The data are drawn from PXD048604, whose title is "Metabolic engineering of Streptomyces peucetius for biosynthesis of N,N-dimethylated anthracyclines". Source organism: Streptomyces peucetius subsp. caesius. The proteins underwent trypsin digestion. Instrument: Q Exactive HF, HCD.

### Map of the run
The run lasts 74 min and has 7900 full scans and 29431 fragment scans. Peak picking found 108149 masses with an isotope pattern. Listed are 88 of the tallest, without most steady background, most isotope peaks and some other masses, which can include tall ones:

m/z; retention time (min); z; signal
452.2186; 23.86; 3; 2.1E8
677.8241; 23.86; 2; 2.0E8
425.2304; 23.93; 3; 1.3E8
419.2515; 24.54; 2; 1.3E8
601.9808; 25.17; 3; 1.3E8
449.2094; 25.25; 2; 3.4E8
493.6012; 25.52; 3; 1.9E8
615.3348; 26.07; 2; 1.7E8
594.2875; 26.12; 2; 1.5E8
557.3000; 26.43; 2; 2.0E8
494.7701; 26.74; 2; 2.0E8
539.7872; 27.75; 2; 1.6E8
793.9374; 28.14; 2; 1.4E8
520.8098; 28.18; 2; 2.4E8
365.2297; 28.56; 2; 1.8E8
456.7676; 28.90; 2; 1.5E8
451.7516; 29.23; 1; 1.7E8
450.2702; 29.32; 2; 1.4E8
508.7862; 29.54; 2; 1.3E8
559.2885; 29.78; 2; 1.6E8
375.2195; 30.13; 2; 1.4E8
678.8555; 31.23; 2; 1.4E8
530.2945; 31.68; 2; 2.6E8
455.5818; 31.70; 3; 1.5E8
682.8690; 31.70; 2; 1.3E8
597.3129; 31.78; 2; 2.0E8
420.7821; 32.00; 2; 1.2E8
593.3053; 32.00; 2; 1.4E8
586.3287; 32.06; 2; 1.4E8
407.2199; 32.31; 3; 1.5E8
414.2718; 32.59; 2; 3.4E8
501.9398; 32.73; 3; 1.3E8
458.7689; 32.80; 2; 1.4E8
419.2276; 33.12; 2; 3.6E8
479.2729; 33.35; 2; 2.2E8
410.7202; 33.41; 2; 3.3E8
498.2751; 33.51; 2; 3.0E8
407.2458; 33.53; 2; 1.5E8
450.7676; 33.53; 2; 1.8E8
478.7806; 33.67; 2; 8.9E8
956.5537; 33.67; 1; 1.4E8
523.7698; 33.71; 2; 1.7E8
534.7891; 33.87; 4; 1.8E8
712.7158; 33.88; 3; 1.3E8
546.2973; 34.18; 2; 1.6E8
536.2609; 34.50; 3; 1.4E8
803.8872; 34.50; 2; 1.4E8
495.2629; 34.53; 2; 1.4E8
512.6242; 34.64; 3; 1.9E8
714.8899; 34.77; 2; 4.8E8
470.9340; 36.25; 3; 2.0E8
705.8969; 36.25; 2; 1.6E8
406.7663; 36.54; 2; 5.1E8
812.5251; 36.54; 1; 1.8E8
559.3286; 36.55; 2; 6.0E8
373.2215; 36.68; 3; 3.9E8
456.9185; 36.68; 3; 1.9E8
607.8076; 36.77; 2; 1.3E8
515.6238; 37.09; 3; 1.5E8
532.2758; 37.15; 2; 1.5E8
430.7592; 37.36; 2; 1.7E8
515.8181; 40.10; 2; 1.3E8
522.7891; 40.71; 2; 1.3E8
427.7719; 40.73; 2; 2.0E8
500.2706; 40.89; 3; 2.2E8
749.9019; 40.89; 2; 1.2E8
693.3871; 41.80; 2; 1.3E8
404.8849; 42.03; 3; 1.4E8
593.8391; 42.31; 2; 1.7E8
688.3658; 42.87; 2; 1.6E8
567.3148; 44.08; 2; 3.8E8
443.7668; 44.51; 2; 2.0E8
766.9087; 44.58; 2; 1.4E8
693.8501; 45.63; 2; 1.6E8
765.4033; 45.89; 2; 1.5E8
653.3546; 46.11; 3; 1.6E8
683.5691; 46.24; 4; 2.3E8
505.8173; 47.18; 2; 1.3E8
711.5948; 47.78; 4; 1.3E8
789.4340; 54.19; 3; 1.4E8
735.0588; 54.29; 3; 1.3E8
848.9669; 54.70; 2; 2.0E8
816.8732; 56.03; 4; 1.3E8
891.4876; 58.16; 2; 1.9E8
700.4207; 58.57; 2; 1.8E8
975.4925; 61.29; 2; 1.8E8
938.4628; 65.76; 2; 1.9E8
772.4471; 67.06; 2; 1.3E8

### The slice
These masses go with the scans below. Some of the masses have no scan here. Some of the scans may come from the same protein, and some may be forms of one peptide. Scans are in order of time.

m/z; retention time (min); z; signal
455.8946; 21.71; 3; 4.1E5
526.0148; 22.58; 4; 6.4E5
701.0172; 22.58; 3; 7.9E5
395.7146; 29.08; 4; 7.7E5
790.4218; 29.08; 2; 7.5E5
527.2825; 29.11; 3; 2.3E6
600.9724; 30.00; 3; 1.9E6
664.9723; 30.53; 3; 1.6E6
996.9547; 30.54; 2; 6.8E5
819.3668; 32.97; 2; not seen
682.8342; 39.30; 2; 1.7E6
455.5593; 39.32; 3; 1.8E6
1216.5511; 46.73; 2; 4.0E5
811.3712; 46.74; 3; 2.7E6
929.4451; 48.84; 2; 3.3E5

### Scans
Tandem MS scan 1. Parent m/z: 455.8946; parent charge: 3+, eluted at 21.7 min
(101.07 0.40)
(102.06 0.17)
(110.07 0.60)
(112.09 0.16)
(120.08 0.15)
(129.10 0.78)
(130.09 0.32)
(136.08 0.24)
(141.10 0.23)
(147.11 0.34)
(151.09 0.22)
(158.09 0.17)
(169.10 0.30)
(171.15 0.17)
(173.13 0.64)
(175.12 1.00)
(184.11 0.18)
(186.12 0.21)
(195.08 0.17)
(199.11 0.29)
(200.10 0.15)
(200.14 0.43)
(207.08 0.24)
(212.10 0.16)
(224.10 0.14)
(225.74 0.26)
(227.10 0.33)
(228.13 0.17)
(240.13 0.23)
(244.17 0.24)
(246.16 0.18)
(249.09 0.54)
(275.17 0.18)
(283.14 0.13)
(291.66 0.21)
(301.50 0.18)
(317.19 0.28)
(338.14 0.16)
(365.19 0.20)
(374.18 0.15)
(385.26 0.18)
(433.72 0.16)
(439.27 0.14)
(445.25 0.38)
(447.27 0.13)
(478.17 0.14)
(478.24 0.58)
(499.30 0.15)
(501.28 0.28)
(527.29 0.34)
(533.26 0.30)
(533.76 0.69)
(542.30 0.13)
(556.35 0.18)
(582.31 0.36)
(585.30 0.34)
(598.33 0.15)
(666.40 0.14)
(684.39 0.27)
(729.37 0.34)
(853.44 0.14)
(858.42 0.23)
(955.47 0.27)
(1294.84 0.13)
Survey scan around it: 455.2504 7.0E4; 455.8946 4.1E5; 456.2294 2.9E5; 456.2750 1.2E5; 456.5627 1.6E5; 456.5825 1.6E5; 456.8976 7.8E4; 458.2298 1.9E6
Labelled peaks: 175.12 (y1 +R) | 246.16 (y2 +A) | 317.19 (y3 +A) | 445.25 (y4 +Q) | 582.31 (y5 +H) | 291.66 (y5++) | 729.37 (y6 +F) | 365.19 (y6++) | 858.42 (y7 +E) | 955.47 (y8 +P) | 478.24 (y8++) | 212.10 (b2 +NP) | 283.14 (b3 +A) | 158.09 (y1-NH3) | 533.26 (y9-H2O++) | 533.76 (y9-NH3++) | 195.08 (b2-NH3) | 184.11 (a2) | 101.07 (immonium Q) | 102.06 (immonium E) | 110.07 (immonium H) | 112.09 (immonium R-NH3) | 120.08 (immonium F)
Top hit: NPAQPEFHQAAR - 0.99
Source protein: Glutamate dehydrogenase (gdhA, A0ABY6IDF0)

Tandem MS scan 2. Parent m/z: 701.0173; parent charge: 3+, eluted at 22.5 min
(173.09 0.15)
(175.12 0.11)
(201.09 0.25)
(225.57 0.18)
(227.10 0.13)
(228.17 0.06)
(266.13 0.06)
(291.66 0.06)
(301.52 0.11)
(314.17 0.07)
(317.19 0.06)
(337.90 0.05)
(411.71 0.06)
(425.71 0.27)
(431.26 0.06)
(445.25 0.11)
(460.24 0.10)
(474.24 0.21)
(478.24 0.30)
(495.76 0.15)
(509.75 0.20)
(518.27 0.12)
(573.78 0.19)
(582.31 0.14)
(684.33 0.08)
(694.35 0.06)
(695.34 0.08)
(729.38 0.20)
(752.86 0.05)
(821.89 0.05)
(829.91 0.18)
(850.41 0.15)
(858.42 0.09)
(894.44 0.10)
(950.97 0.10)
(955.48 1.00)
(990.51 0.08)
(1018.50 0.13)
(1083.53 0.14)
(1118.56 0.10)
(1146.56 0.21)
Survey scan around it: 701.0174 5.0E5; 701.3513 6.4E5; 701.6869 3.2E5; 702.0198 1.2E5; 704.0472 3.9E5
Against scan 1, this peptide measures about 735.37 Da heavier. The peaks in common include scan 1's y3, y4, y5, y5++, y6, y7, y8 and y8++. Moved by the same mass: scan 1's b3 to 1018.50 (b9 here).
Labelled peaks: 175.12 (y1 +R) | 317.19 (y3 +AA) | 445.25 (y4 +Q) | 582.31 (y5 +H) | 291.66 (y5++) | 729.38 (y6 +F) | 858.42 (y7 +E) | 955.48 (y8 +P) | 478.24 (y8++) | 1083.53 (y9 +Q) | 829.91 (y14++) | 894.44 (y15++ +E) | 950.97 (y16++ +L) | 201.09 (b2 +AE) | 314.17 (b3 +L) | 850.41 (b7) | 425.71 (b7++) | 474.24 (b8++ +P) | 1018.50 (b9 +A) | 509.75 (b9++) | 1146.56 (b10 +Q) | 573.78 (b10++) | 173.09 (a2) | 990.51 (a9) | 1118.56 (a10) | 695.34 (parent-NH3+++) | 227.10 (internal PE)
Top hit: AELEHRNPAQPEFHQAAR - 0.99
Source protein: Glutamate dehydrogenase (gdhA, A0ABY6IDF0)

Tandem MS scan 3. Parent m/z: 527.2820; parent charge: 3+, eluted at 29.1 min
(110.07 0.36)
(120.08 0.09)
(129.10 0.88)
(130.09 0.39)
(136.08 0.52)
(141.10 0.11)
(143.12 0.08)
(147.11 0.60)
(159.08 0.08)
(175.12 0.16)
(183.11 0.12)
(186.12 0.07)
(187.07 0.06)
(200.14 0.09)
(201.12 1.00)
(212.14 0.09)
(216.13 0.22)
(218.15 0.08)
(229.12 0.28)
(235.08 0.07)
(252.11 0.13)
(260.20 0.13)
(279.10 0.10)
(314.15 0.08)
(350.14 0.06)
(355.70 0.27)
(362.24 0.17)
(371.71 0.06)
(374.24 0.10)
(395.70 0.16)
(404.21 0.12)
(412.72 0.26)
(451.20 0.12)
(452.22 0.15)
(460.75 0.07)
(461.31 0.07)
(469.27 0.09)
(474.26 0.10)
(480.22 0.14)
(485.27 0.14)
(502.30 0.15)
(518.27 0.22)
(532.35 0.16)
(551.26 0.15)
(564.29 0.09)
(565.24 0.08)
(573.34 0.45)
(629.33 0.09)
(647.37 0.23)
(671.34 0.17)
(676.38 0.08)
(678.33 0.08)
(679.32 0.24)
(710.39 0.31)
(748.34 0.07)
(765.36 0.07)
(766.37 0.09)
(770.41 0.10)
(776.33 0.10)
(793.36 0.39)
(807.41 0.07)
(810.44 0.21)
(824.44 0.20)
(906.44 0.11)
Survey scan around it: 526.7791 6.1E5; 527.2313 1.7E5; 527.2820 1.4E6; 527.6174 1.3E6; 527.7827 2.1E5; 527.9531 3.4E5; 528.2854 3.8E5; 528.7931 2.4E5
Labelled peaks: 147.11 (y1 +K) | 362.24 (y3 +SK) | 461.31 (y4 +V) | 532.35 (y5 +A) | 647.37 (y6 +D) | 810.44 (y7 +Y) | 485.27 (b5) | 671.34 (b7 +EG) | 770.41 (b8 +V) | 129.10 (y1-H2O) | 130.09 (y1-NH3) | 141.10 (b3-H2O++) | 143.12 (a2) | 350.14 (internal YDA) | 136.08 (immonium Y)
Top hit: LGKDAEGVYDAVSKK - 0.99

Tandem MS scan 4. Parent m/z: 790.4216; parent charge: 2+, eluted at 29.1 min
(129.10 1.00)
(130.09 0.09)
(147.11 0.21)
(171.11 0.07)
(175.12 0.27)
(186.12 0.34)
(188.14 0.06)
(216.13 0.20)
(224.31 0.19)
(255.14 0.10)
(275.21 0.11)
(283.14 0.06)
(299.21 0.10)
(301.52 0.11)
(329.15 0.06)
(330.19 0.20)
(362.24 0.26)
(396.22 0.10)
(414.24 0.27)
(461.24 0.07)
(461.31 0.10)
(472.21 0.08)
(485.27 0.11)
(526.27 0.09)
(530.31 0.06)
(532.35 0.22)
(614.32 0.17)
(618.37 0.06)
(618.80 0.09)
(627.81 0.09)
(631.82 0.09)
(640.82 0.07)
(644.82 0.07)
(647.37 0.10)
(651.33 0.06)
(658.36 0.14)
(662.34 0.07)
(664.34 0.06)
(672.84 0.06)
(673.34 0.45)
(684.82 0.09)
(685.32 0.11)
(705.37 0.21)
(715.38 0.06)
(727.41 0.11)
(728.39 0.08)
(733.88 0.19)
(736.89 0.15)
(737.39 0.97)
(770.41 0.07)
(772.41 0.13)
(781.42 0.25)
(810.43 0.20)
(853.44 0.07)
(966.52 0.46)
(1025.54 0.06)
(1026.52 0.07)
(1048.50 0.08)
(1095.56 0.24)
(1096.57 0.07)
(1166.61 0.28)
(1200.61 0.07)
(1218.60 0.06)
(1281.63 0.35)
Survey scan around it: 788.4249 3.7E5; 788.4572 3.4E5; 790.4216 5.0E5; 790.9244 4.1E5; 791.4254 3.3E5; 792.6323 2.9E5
The same neutral mass as scan 3, at another charge and at about the same time. Shared peaks include scan 3's b5, b8, y1, y3, y4, y5, y6 and y7.
Labelled peaks: 147.11 (y1 +K) | 275.21 (y2 +K) | 362.24 (y3 +S) | 461.31 (y4 +V) | 532.35 (y5 +A) | 647.37 (y6 +D) | 810.43 (y7 +Y) | 966.52 (y9 +GV) | 1095.56 (y10 +E) | 1166.61 (y11 +A) | 1281.63 (y12 +D) | 705.37 (y13++ +K) | 733.88 (y14++ +G) | 171.11 (b2 +LG) | 299.21 (b3 +K) | 414.24 (b4 +D) | 485.27 (b5 +A) | 614.32 (b6 +E) | 770.41 (b8 +GV) | 1048.50 (b10 +YD) | 1218.60 (b12 +AV) | 129.10 (y1-H2O) | 130.09 (y1-NH3) | 396.22 (b4-H2O) | 1200.61 (b12-H2O) | 781.42 (parent-H2O++) | 186.12 (internal GK) | 188.14 (internal SK-CO) | 216.13 (internal SK)
Top hit: LGKDAEGVYDAVSKK - 0.99

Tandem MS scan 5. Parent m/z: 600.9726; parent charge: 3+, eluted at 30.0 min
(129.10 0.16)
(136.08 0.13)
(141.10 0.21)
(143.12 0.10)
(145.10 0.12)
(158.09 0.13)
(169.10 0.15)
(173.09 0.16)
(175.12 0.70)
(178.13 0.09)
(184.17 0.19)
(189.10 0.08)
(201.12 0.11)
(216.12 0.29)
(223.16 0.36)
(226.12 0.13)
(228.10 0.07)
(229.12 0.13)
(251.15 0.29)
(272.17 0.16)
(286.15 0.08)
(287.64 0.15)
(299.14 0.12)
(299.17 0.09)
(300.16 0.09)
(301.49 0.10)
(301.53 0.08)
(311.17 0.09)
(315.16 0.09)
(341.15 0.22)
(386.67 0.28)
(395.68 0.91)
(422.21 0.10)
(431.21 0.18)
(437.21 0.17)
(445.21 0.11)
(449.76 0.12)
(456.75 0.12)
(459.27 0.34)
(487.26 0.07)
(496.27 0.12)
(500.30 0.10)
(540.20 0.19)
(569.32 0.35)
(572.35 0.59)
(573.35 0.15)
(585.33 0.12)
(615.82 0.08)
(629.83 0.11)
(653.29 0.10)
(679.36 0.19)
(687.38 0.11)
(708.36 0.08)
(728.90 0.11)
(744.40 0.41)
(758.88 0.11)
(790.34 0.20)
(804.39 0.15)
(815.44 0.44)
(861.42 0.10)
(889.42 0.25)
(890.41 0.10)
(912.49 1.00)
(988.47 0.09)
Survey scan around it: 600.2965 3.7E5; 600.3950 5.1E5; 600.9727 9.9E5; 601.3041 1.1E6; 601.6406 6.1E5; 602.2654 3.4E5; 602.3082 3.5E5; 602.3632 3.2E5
Labelled peaks: 175.12 (y1 +R) | 459.27 (y5) | 572.35 (y6 +I) | 687.38 (y7 +D) | 744.40 (y8 +G) | 815.44 (y9 +A) | 912.49 (y10 +P) | 456.75 (y10++) | 251.15 (b2 +HI) | 437.21 (b4 +GE) | 287.64 (b5++ +H) | 790.34 (b7 +TD) | 395.68 (b7++) | 889.42 (b8 +V) | 445.21 (b8++) | 158.09 (y1-NH3) | 286.15 (y3-NH3) | 386.67 (b7-H2O++) | 223.16 (a2) | 861.42 (a8) | 141.10 (internal PA-CO) | 169.10 (internal PA) | 201.12 (internal DI-CO) | 226.12 (internal PAG) | 229.12 (internal DI) | 300.16 (internal IGE) | 341.15 (internal PAGD)
Top hit: HIGEHTDVPAGDIGVGAR - 0.99
Source protein: Glutamate dehydrogenase (gdhA, A0ABY6IDF0)

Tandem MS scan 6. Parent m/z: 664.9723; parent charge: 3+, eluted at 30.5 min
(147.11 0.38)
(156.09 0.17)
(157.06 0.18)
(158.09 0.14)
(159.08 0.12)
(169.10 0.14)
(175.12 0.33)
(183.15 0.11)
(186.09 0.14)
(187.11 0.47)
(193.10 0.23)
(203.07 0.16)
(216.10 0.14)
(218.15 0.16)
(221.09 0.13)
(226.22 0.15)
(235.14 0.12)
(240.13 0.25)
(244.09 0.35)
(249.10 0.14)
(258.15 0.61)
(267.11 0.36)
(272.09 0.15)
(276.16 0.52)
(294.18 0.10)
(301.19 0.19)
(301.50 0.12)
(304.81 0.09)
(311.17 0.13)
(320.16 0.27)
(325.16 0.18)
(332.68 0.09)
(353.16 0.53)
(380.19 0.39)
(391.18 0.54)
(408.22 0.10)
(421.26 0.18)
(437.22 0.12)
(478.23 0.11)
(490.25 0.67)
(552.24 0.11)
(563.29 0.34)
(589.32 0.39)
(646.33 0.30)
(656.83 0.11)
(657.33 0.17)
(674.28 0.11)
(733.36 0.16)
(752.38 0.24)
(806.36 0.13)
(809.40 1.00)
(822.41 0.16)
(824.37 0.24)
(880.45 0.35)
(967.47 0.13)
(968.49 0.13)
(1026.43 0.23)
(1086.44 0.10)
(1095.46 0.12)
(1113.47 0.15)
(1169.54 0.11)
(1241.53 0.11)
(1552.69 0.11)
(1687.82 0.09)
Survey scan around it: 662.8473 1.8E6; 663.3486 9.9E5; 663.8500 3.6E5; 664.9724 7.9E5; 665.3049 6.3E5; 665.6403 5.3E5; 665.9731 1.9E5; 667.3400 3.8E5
Labelled peaks: 147.11 (y1 +K) | 276.16 (y2 +E) | 391.18 (y3 +D) | 490.25 (y4 +V) | 589.32 (y5 +V) | 752.38 (y6 +Y) | 809.40 (y7 +G) | 880.45 (y8 +A) | 967.47 (y9 +S) | 1169.54 (y11 +SD) | 216.10 (b3 +SGA) | 353.16 (b4 +H) | 563.29 (b6 +PL) | 332.68 (b7++ +T) | 824.37 (b8 +C(cam)) | 1026.43 (b10 +SD) | 1113.47 (b11 +S) | 1241.53 (b13 +AG) | 258.15 (y2-H2O) | 646.33 (b7-H2O) | 806.36 (b8-H2O) | 1095.46 (b11-H2O) | 325.16 (a4) | 159.08 (internal SA) | 193.10 (internal GY-CO) | 203.07 (internal SD) | 221.09 (internal GY) | 320.16 (internal GYV)
Top hit: SGAHPLTC(cam)SDSAGYVVDEK - 0.99
Source protein: Glutamate dehydrogenase (gdhA, A0ABY6IDF0)

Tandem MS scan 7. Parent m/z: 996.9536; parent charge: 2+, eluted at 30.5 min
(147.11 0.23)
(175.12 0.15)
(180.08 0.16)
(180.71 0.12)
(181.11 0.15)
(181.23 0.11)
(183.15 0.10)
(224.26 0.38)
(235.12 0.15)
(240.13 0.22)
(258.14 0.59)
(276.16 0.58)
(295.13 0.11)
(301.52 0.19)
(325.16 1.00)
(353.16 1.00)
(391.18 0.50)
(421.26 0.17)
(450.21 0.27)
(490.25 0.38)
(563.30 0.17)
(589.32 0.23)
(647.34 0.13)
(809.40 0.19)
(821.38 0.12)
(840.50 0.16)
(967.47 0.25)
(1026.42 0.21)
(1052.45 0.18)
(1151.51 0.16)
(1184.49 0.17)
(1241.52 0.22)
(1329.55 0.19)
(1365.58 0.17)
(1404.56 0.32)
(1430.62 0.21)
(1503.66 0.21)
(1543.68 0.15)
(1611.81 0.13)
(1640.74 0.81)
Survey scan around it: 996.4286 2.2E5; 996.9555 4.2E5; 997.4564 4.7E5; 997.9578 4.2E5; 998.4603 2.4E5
The same neutral mass as scan 6, at another charge and at about the same time. Shared peaks include that scan's b13, y1, y2, y3, y4, y5, y7 and y9.
Labelled peaks: 147.11 (y1 +K) | 276.16 (y2 +E) | 391.18 (y3 +D) | 490.25 (y4 +V) | 589.32 (y5 +V) | 809.40 (y7 +GY) | 967.47 (y9 +SA) | 1329.55 (y12 +C(cam)SD) | 1430.62 (y13 +T) | 1543.68 (y14 +L) | 1640.74 (y15 +P) | 353.16 (b4) | 450.21 (b5 +P) | 563.30 (b6 +L) | 1026.42 (b10) | 1184.49 (b12 +SA) | 1241.52 (b13 +G) | 1404.56 (b14 +Y) | 1503.66 (b15 +V) | 258.14 (y2-H2O) | 1151.51 (y11-H2O) | 325.16 (a4) | 235.12 (internal HP)
Top hit: SGAHPLTC(cam)SDSAGYVVDEK - 0.99
Source protein: Glutamate dehydrogenase (gdhA, A0ABY6IDF0)

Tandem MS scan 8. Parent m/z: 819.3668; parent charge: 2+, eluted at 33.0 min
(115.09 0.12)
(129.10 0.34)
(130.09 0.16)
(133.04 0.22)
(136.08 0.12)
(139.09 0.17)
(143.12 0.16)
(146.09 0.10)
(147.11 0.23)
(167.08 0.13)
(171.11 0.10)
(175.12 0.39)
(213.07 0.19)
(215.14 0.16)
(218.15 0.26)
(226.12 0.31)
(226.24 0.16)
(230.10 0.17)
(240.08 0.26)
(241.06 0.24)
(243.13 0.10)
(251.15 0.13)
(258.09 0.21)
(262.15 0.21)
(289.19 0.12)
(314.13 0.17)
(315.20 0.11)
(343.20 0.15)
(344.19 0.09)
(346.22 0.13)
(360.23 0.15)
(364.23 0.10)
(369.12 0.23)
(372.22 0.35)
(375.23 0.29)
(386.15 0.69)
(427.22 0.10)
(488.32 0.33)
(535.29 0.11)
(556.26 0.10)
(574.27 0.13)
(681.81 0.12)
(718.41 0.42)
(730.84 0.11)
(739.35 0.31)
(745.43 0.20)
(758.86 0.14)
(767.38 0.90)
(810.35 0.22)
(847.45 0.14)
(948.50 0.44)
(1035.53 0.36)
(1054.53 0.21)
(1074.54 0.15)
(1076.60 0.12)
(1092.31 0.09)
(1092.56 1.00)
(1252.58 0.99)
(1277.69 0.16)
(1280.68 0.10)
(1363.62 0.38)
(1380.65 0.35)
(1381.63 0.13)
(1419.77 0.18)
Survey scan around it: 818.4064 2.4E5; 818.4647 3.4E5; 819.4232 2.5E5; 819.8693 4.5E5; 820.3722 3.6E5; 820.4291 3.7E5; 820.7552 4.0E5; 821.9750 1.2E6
Labelled peaks: 175.12 (y1 +R) | 262.15 (y2 +S) | 375.23 (y3 +L) | 488.32 (y4 +L) | 718.41 (y6 +TE) | 847.45 (y7 +E) | 948.50 (y8 +T) | 1035.53 (y9 +S) | 1092.56 (y10 +G) | 1252.58 (y11 +C(cam)) | 1380.65 (y12 +Q) | 739.35 (y13++ +P) | 258.09 (b2 +C(cam)P) | 386.15 (b3 +Q) | 1074.54 (y10-H2O) | 1363.62 (y12-NH3) | 730.84 (y13-NH3++) | 240.08 (b2-H2O) | 369.12 (b3-NH3) | 133.04 (a1) | 230.10 (a2) | 810.35 (parent-H2O++) | 215.14 (internal EL-CO) | 226.12 (internal PQ) | 243.13 (internal EL)
Top hit: C(cam)PQC(cam)GSTETELLSR - 0.99

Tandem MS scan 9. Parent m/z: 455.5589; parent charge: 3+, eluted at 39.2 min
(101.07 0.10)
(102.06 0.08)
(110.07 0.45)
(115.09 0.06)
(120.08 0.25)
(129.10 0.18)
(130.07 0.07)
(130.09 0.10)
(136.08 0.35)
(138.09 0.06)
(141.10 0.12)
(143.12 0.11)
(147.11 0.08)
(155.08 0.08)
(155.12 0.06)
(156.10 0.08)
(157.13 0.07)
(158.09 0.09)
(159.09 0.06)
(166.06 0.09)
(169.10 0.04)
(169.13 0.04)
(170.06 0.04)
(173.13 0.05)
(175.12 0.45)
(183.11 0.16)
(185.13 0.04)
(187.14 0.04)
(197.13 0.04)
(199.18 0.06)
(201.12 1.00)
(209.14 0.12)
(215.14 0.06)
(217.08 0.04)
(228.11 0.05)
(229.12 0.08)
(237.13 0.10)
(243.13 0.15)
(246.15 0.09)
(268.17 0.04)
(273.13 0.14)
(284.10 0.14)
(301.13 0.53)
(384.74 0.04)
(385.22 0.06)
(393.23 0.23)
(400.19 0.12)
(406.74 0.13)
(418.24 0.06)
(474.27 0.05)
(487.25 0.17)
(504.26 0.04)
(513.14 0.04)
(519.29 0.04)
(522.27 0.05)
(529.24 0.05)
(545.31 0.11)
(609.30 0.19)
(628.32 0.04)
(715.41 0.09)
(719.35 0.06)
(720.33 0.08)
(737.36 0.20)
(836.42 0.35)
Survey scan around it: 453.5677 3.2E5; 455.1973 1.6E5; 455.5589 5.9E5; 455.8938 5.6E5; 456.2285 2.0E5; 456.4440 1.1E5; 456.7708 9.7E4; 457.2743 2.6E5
Labelled peaks: 175.12 (y1 +R) | 246.15 (y2 +A) | 393.23 (y3 +F) | 522.27 (y4 +E) | 609.30 (y5 +S) | 737.36 (y6 +Q) | 836.42 (y7 +V) | 487.25 (y8++ +H) | 229.12 (b2 +DL) | 529.24 (b4 +YH) | 628.32 (b5 +V) | 158.09 (y1-NH3) | 504.26 (y4-H2O) | 719.35 (y6-H2O) | 720.33 (y6-NH3) | 201.12 (a2) | 209.14 (internal HV-CO) | 217.08 (internal SE) | 237.13 (internal HV) | 273.13 (internal YH-CO) | 301.13 (internal YH) | 101.07 (immonium Q) | 102.06 (immonium E) | 110.07 (immonium H) | 120.08 (immonium F) | 136.08 (immonium Y)
Top hit: DLYHVQSEFAR - 0.99

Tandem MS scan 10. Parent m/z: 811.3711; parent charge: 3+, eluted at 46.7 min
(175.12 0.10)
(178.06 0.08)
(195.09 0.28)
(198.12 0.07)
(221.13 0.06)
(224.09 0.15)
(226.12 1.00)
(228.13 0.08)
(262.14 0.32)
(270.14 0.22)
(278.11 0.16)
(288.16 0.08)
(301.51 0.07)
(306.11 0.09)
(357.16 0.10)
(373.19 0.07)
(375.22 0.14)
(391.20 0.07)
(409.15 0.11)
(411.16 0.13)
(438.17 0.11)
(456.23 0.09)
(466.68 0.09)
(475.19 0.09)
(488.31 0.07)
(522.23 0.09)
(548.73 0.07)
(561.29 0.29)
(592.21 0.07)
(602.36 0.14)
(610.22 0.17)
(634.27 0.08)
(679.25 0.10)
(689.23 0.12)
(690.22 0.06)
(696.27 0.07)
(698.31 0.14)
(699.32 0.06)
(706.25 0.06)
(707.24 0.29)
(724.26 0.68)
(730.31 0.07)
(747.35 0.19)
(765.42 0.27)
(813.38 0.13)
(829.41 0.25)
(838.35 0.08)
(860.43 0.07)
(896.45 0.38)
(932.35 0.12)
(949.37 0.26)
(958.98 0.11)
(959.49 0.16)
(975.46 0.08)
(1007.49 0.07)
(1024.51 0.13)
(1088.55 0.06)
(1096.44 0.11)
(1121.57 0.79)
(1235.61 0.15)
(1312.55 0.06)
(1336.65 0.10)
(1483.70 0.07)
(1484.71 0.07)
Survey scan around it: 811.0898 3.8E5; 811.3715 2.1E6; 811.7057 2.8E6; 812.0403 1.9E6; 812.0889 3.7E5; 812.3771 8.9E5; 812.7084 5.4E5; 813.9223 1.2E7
Labelled peaks: 262.14 (y2 +DK) | 375.22 (y3 +I) | 488.31 (y4 +L) | 602.36 (y5 +N) | 765.42 (y6 +Y) | 896.45 (y7 +M) | 1024.51 (y8 +Q) | 1121.57 (y9 +P) | 561.29 (y9++) | 1235.61 (y10 +N) | 1336.65 (y11 +T) | 195.09 (b2 +GH) | 438.17 (b4 +NE) | 610.22 (b6 +GD) | 724.26 (b7 +N) | 411.16 (b8++ +P) | 949.37 (b9 +Q) | 475.19 (b9++) | 1096.44 (b10 +F) | 548.73 (b10++) | 1007.49 (y8-NH3) | 592.21 (b6-H2O) | 706.25 (b7-H2O) | 707.24 (b7-NH3) | 932.35 (b9-NH3) | 466.68 (b9-NH3++) | 696.27 (a7) | 198.12 (internal PQ-CO) | 226.12 (internal PQ) | 228.13 (internal NL) | 278.11 (internal YN) | 357.16 (internal PQM) | 373.19 (internal PQF) | 391.20 (internal YNL) | 409.15 (internal MYN) | 522.23 (internal MYNL) | 634.27 (internal PQMYN) | 747.35 (internal PQMYNL)
Top hit: GHNEGDNPQFTNPQMYNLIDK - 0.99

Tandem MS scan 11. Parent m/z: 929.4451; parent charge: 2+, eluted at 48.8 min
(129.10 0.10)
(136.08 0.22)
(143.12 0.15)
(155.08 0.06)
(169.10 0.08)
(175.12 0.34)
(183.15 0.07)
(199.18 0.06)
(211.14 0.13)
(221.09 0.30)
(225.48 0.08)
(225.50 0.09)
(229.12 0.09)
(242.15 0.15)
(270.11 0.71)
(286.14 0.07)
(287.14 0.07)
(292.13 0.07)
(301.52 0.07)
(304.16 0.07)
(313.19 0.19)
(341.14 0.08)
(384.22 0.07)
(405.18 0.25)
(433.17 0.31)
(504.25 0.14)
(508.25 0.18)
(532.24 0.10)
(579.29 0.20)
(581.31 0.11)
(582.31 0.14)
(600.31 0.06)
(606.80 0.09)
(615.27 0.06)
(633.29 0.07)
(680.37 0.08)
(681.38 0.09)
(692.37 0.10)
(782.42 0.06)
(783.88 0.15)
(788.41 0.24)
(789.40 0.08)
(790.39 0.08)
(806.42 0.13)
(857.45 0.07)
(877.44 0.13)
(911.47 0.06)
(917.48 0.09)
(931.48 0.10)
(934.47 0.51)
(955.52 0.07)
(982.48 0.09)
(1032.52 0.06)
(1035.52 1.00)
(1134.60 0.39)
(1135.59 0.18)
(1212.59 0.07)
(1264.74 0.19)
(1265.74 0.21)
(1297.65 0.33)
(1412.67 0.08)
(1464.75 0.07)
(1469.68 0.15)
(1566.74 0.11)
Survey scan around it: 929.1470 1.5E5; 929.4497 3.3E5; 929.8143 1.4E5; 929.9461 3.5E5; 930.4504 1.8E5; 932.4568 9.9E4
Labelled peaks: 175.12 (y1 +R) | 304.16 (y2 +E) | 508.25 (y4 +GF) | 579.29 (y5 +A) | 692.37 (y6 +I) | 806.42 (y7 +N) | 877.44 (y8 +A) | 934.47 (y9 +G) | 1035.52 (y10 +T) | 1134.60 (y11 +V) | 1297.65 (y12 +Y) | 1412.67 (y13 +D) | 1469.68 (y14 +G) | 1566.74 (y15 +P) | 783.88 (y15++) | 221.09 (b2 +YG) | 292.13 (b3 +A) | 287.14 (y2-NH3) | 788.41 (y7-H2O) | 789.40 (y7-NH3) | 155.08 (internal PG) | 169.10 (internal AP) | 242.15 (internal IAG) | 270.11 (internal PGD) | 341.14 (internal APGD) | 405.18 (internal AGFE) | 433.17 (internal PGDY) | 532.24 (internal PGDYV) | 136.08 (immonium Y)
Top hit: YGAPGDYVTGANIAGFER - 0.99
Source protein: Glutamate dehydrogenase (gdhA, A0ABY6IDF0)

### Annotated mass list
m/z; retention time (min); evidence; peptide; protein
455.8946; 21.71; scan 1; NPAQPEFHQAAR; gdhA
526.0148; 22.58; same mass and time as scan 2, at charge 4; AELEHRNPAQPEFHQAAR; gdhA
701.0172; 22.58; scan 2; AELEHRNPAQPEFHQAAR; gdhA
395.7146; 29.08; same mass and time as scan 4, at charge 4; LGKDAEGVYDAVSKK; -
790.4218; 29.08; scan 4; LGKDAEGVYDAVSKK; -
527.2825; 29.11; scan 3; LGKDAEGVYDAVSKK; -
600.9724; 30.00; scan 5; HIGEHTDVPAGDIGVGAR; gdhA
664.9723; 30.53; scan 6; SGAHPLTC(cam)SDSAGYVVDEK; gdhA
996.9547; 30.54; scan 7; SGAHPLTC(cam)SDSAGYVVDEK; gdhA
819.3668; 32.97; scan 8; C(cam)PQC(cam)GSTETELLSR; -
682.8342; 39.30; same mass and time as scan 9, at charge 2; DLYHVQSEFAR; -
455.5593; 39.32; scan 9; DLYHVQSEFAR; -
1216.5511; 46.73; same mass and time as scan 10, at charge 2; GHNEGDNPQFTNPQMYNLIDK; -
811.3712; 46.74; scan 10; GHNEGDNPQFTNPQMYNLIDK; -
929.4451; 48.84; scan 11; YGAPGDYVTGANIAGFER; gdhA

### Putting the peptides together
- Scans 1, 2, 5, 6, 7 and 11: 5 peptides of Glutamate dehydrogenase (gdhA, A0ABY6IDF0). These scans cover residues 15-32, 160-177, 258-276 and 423-440 of its 451 residues.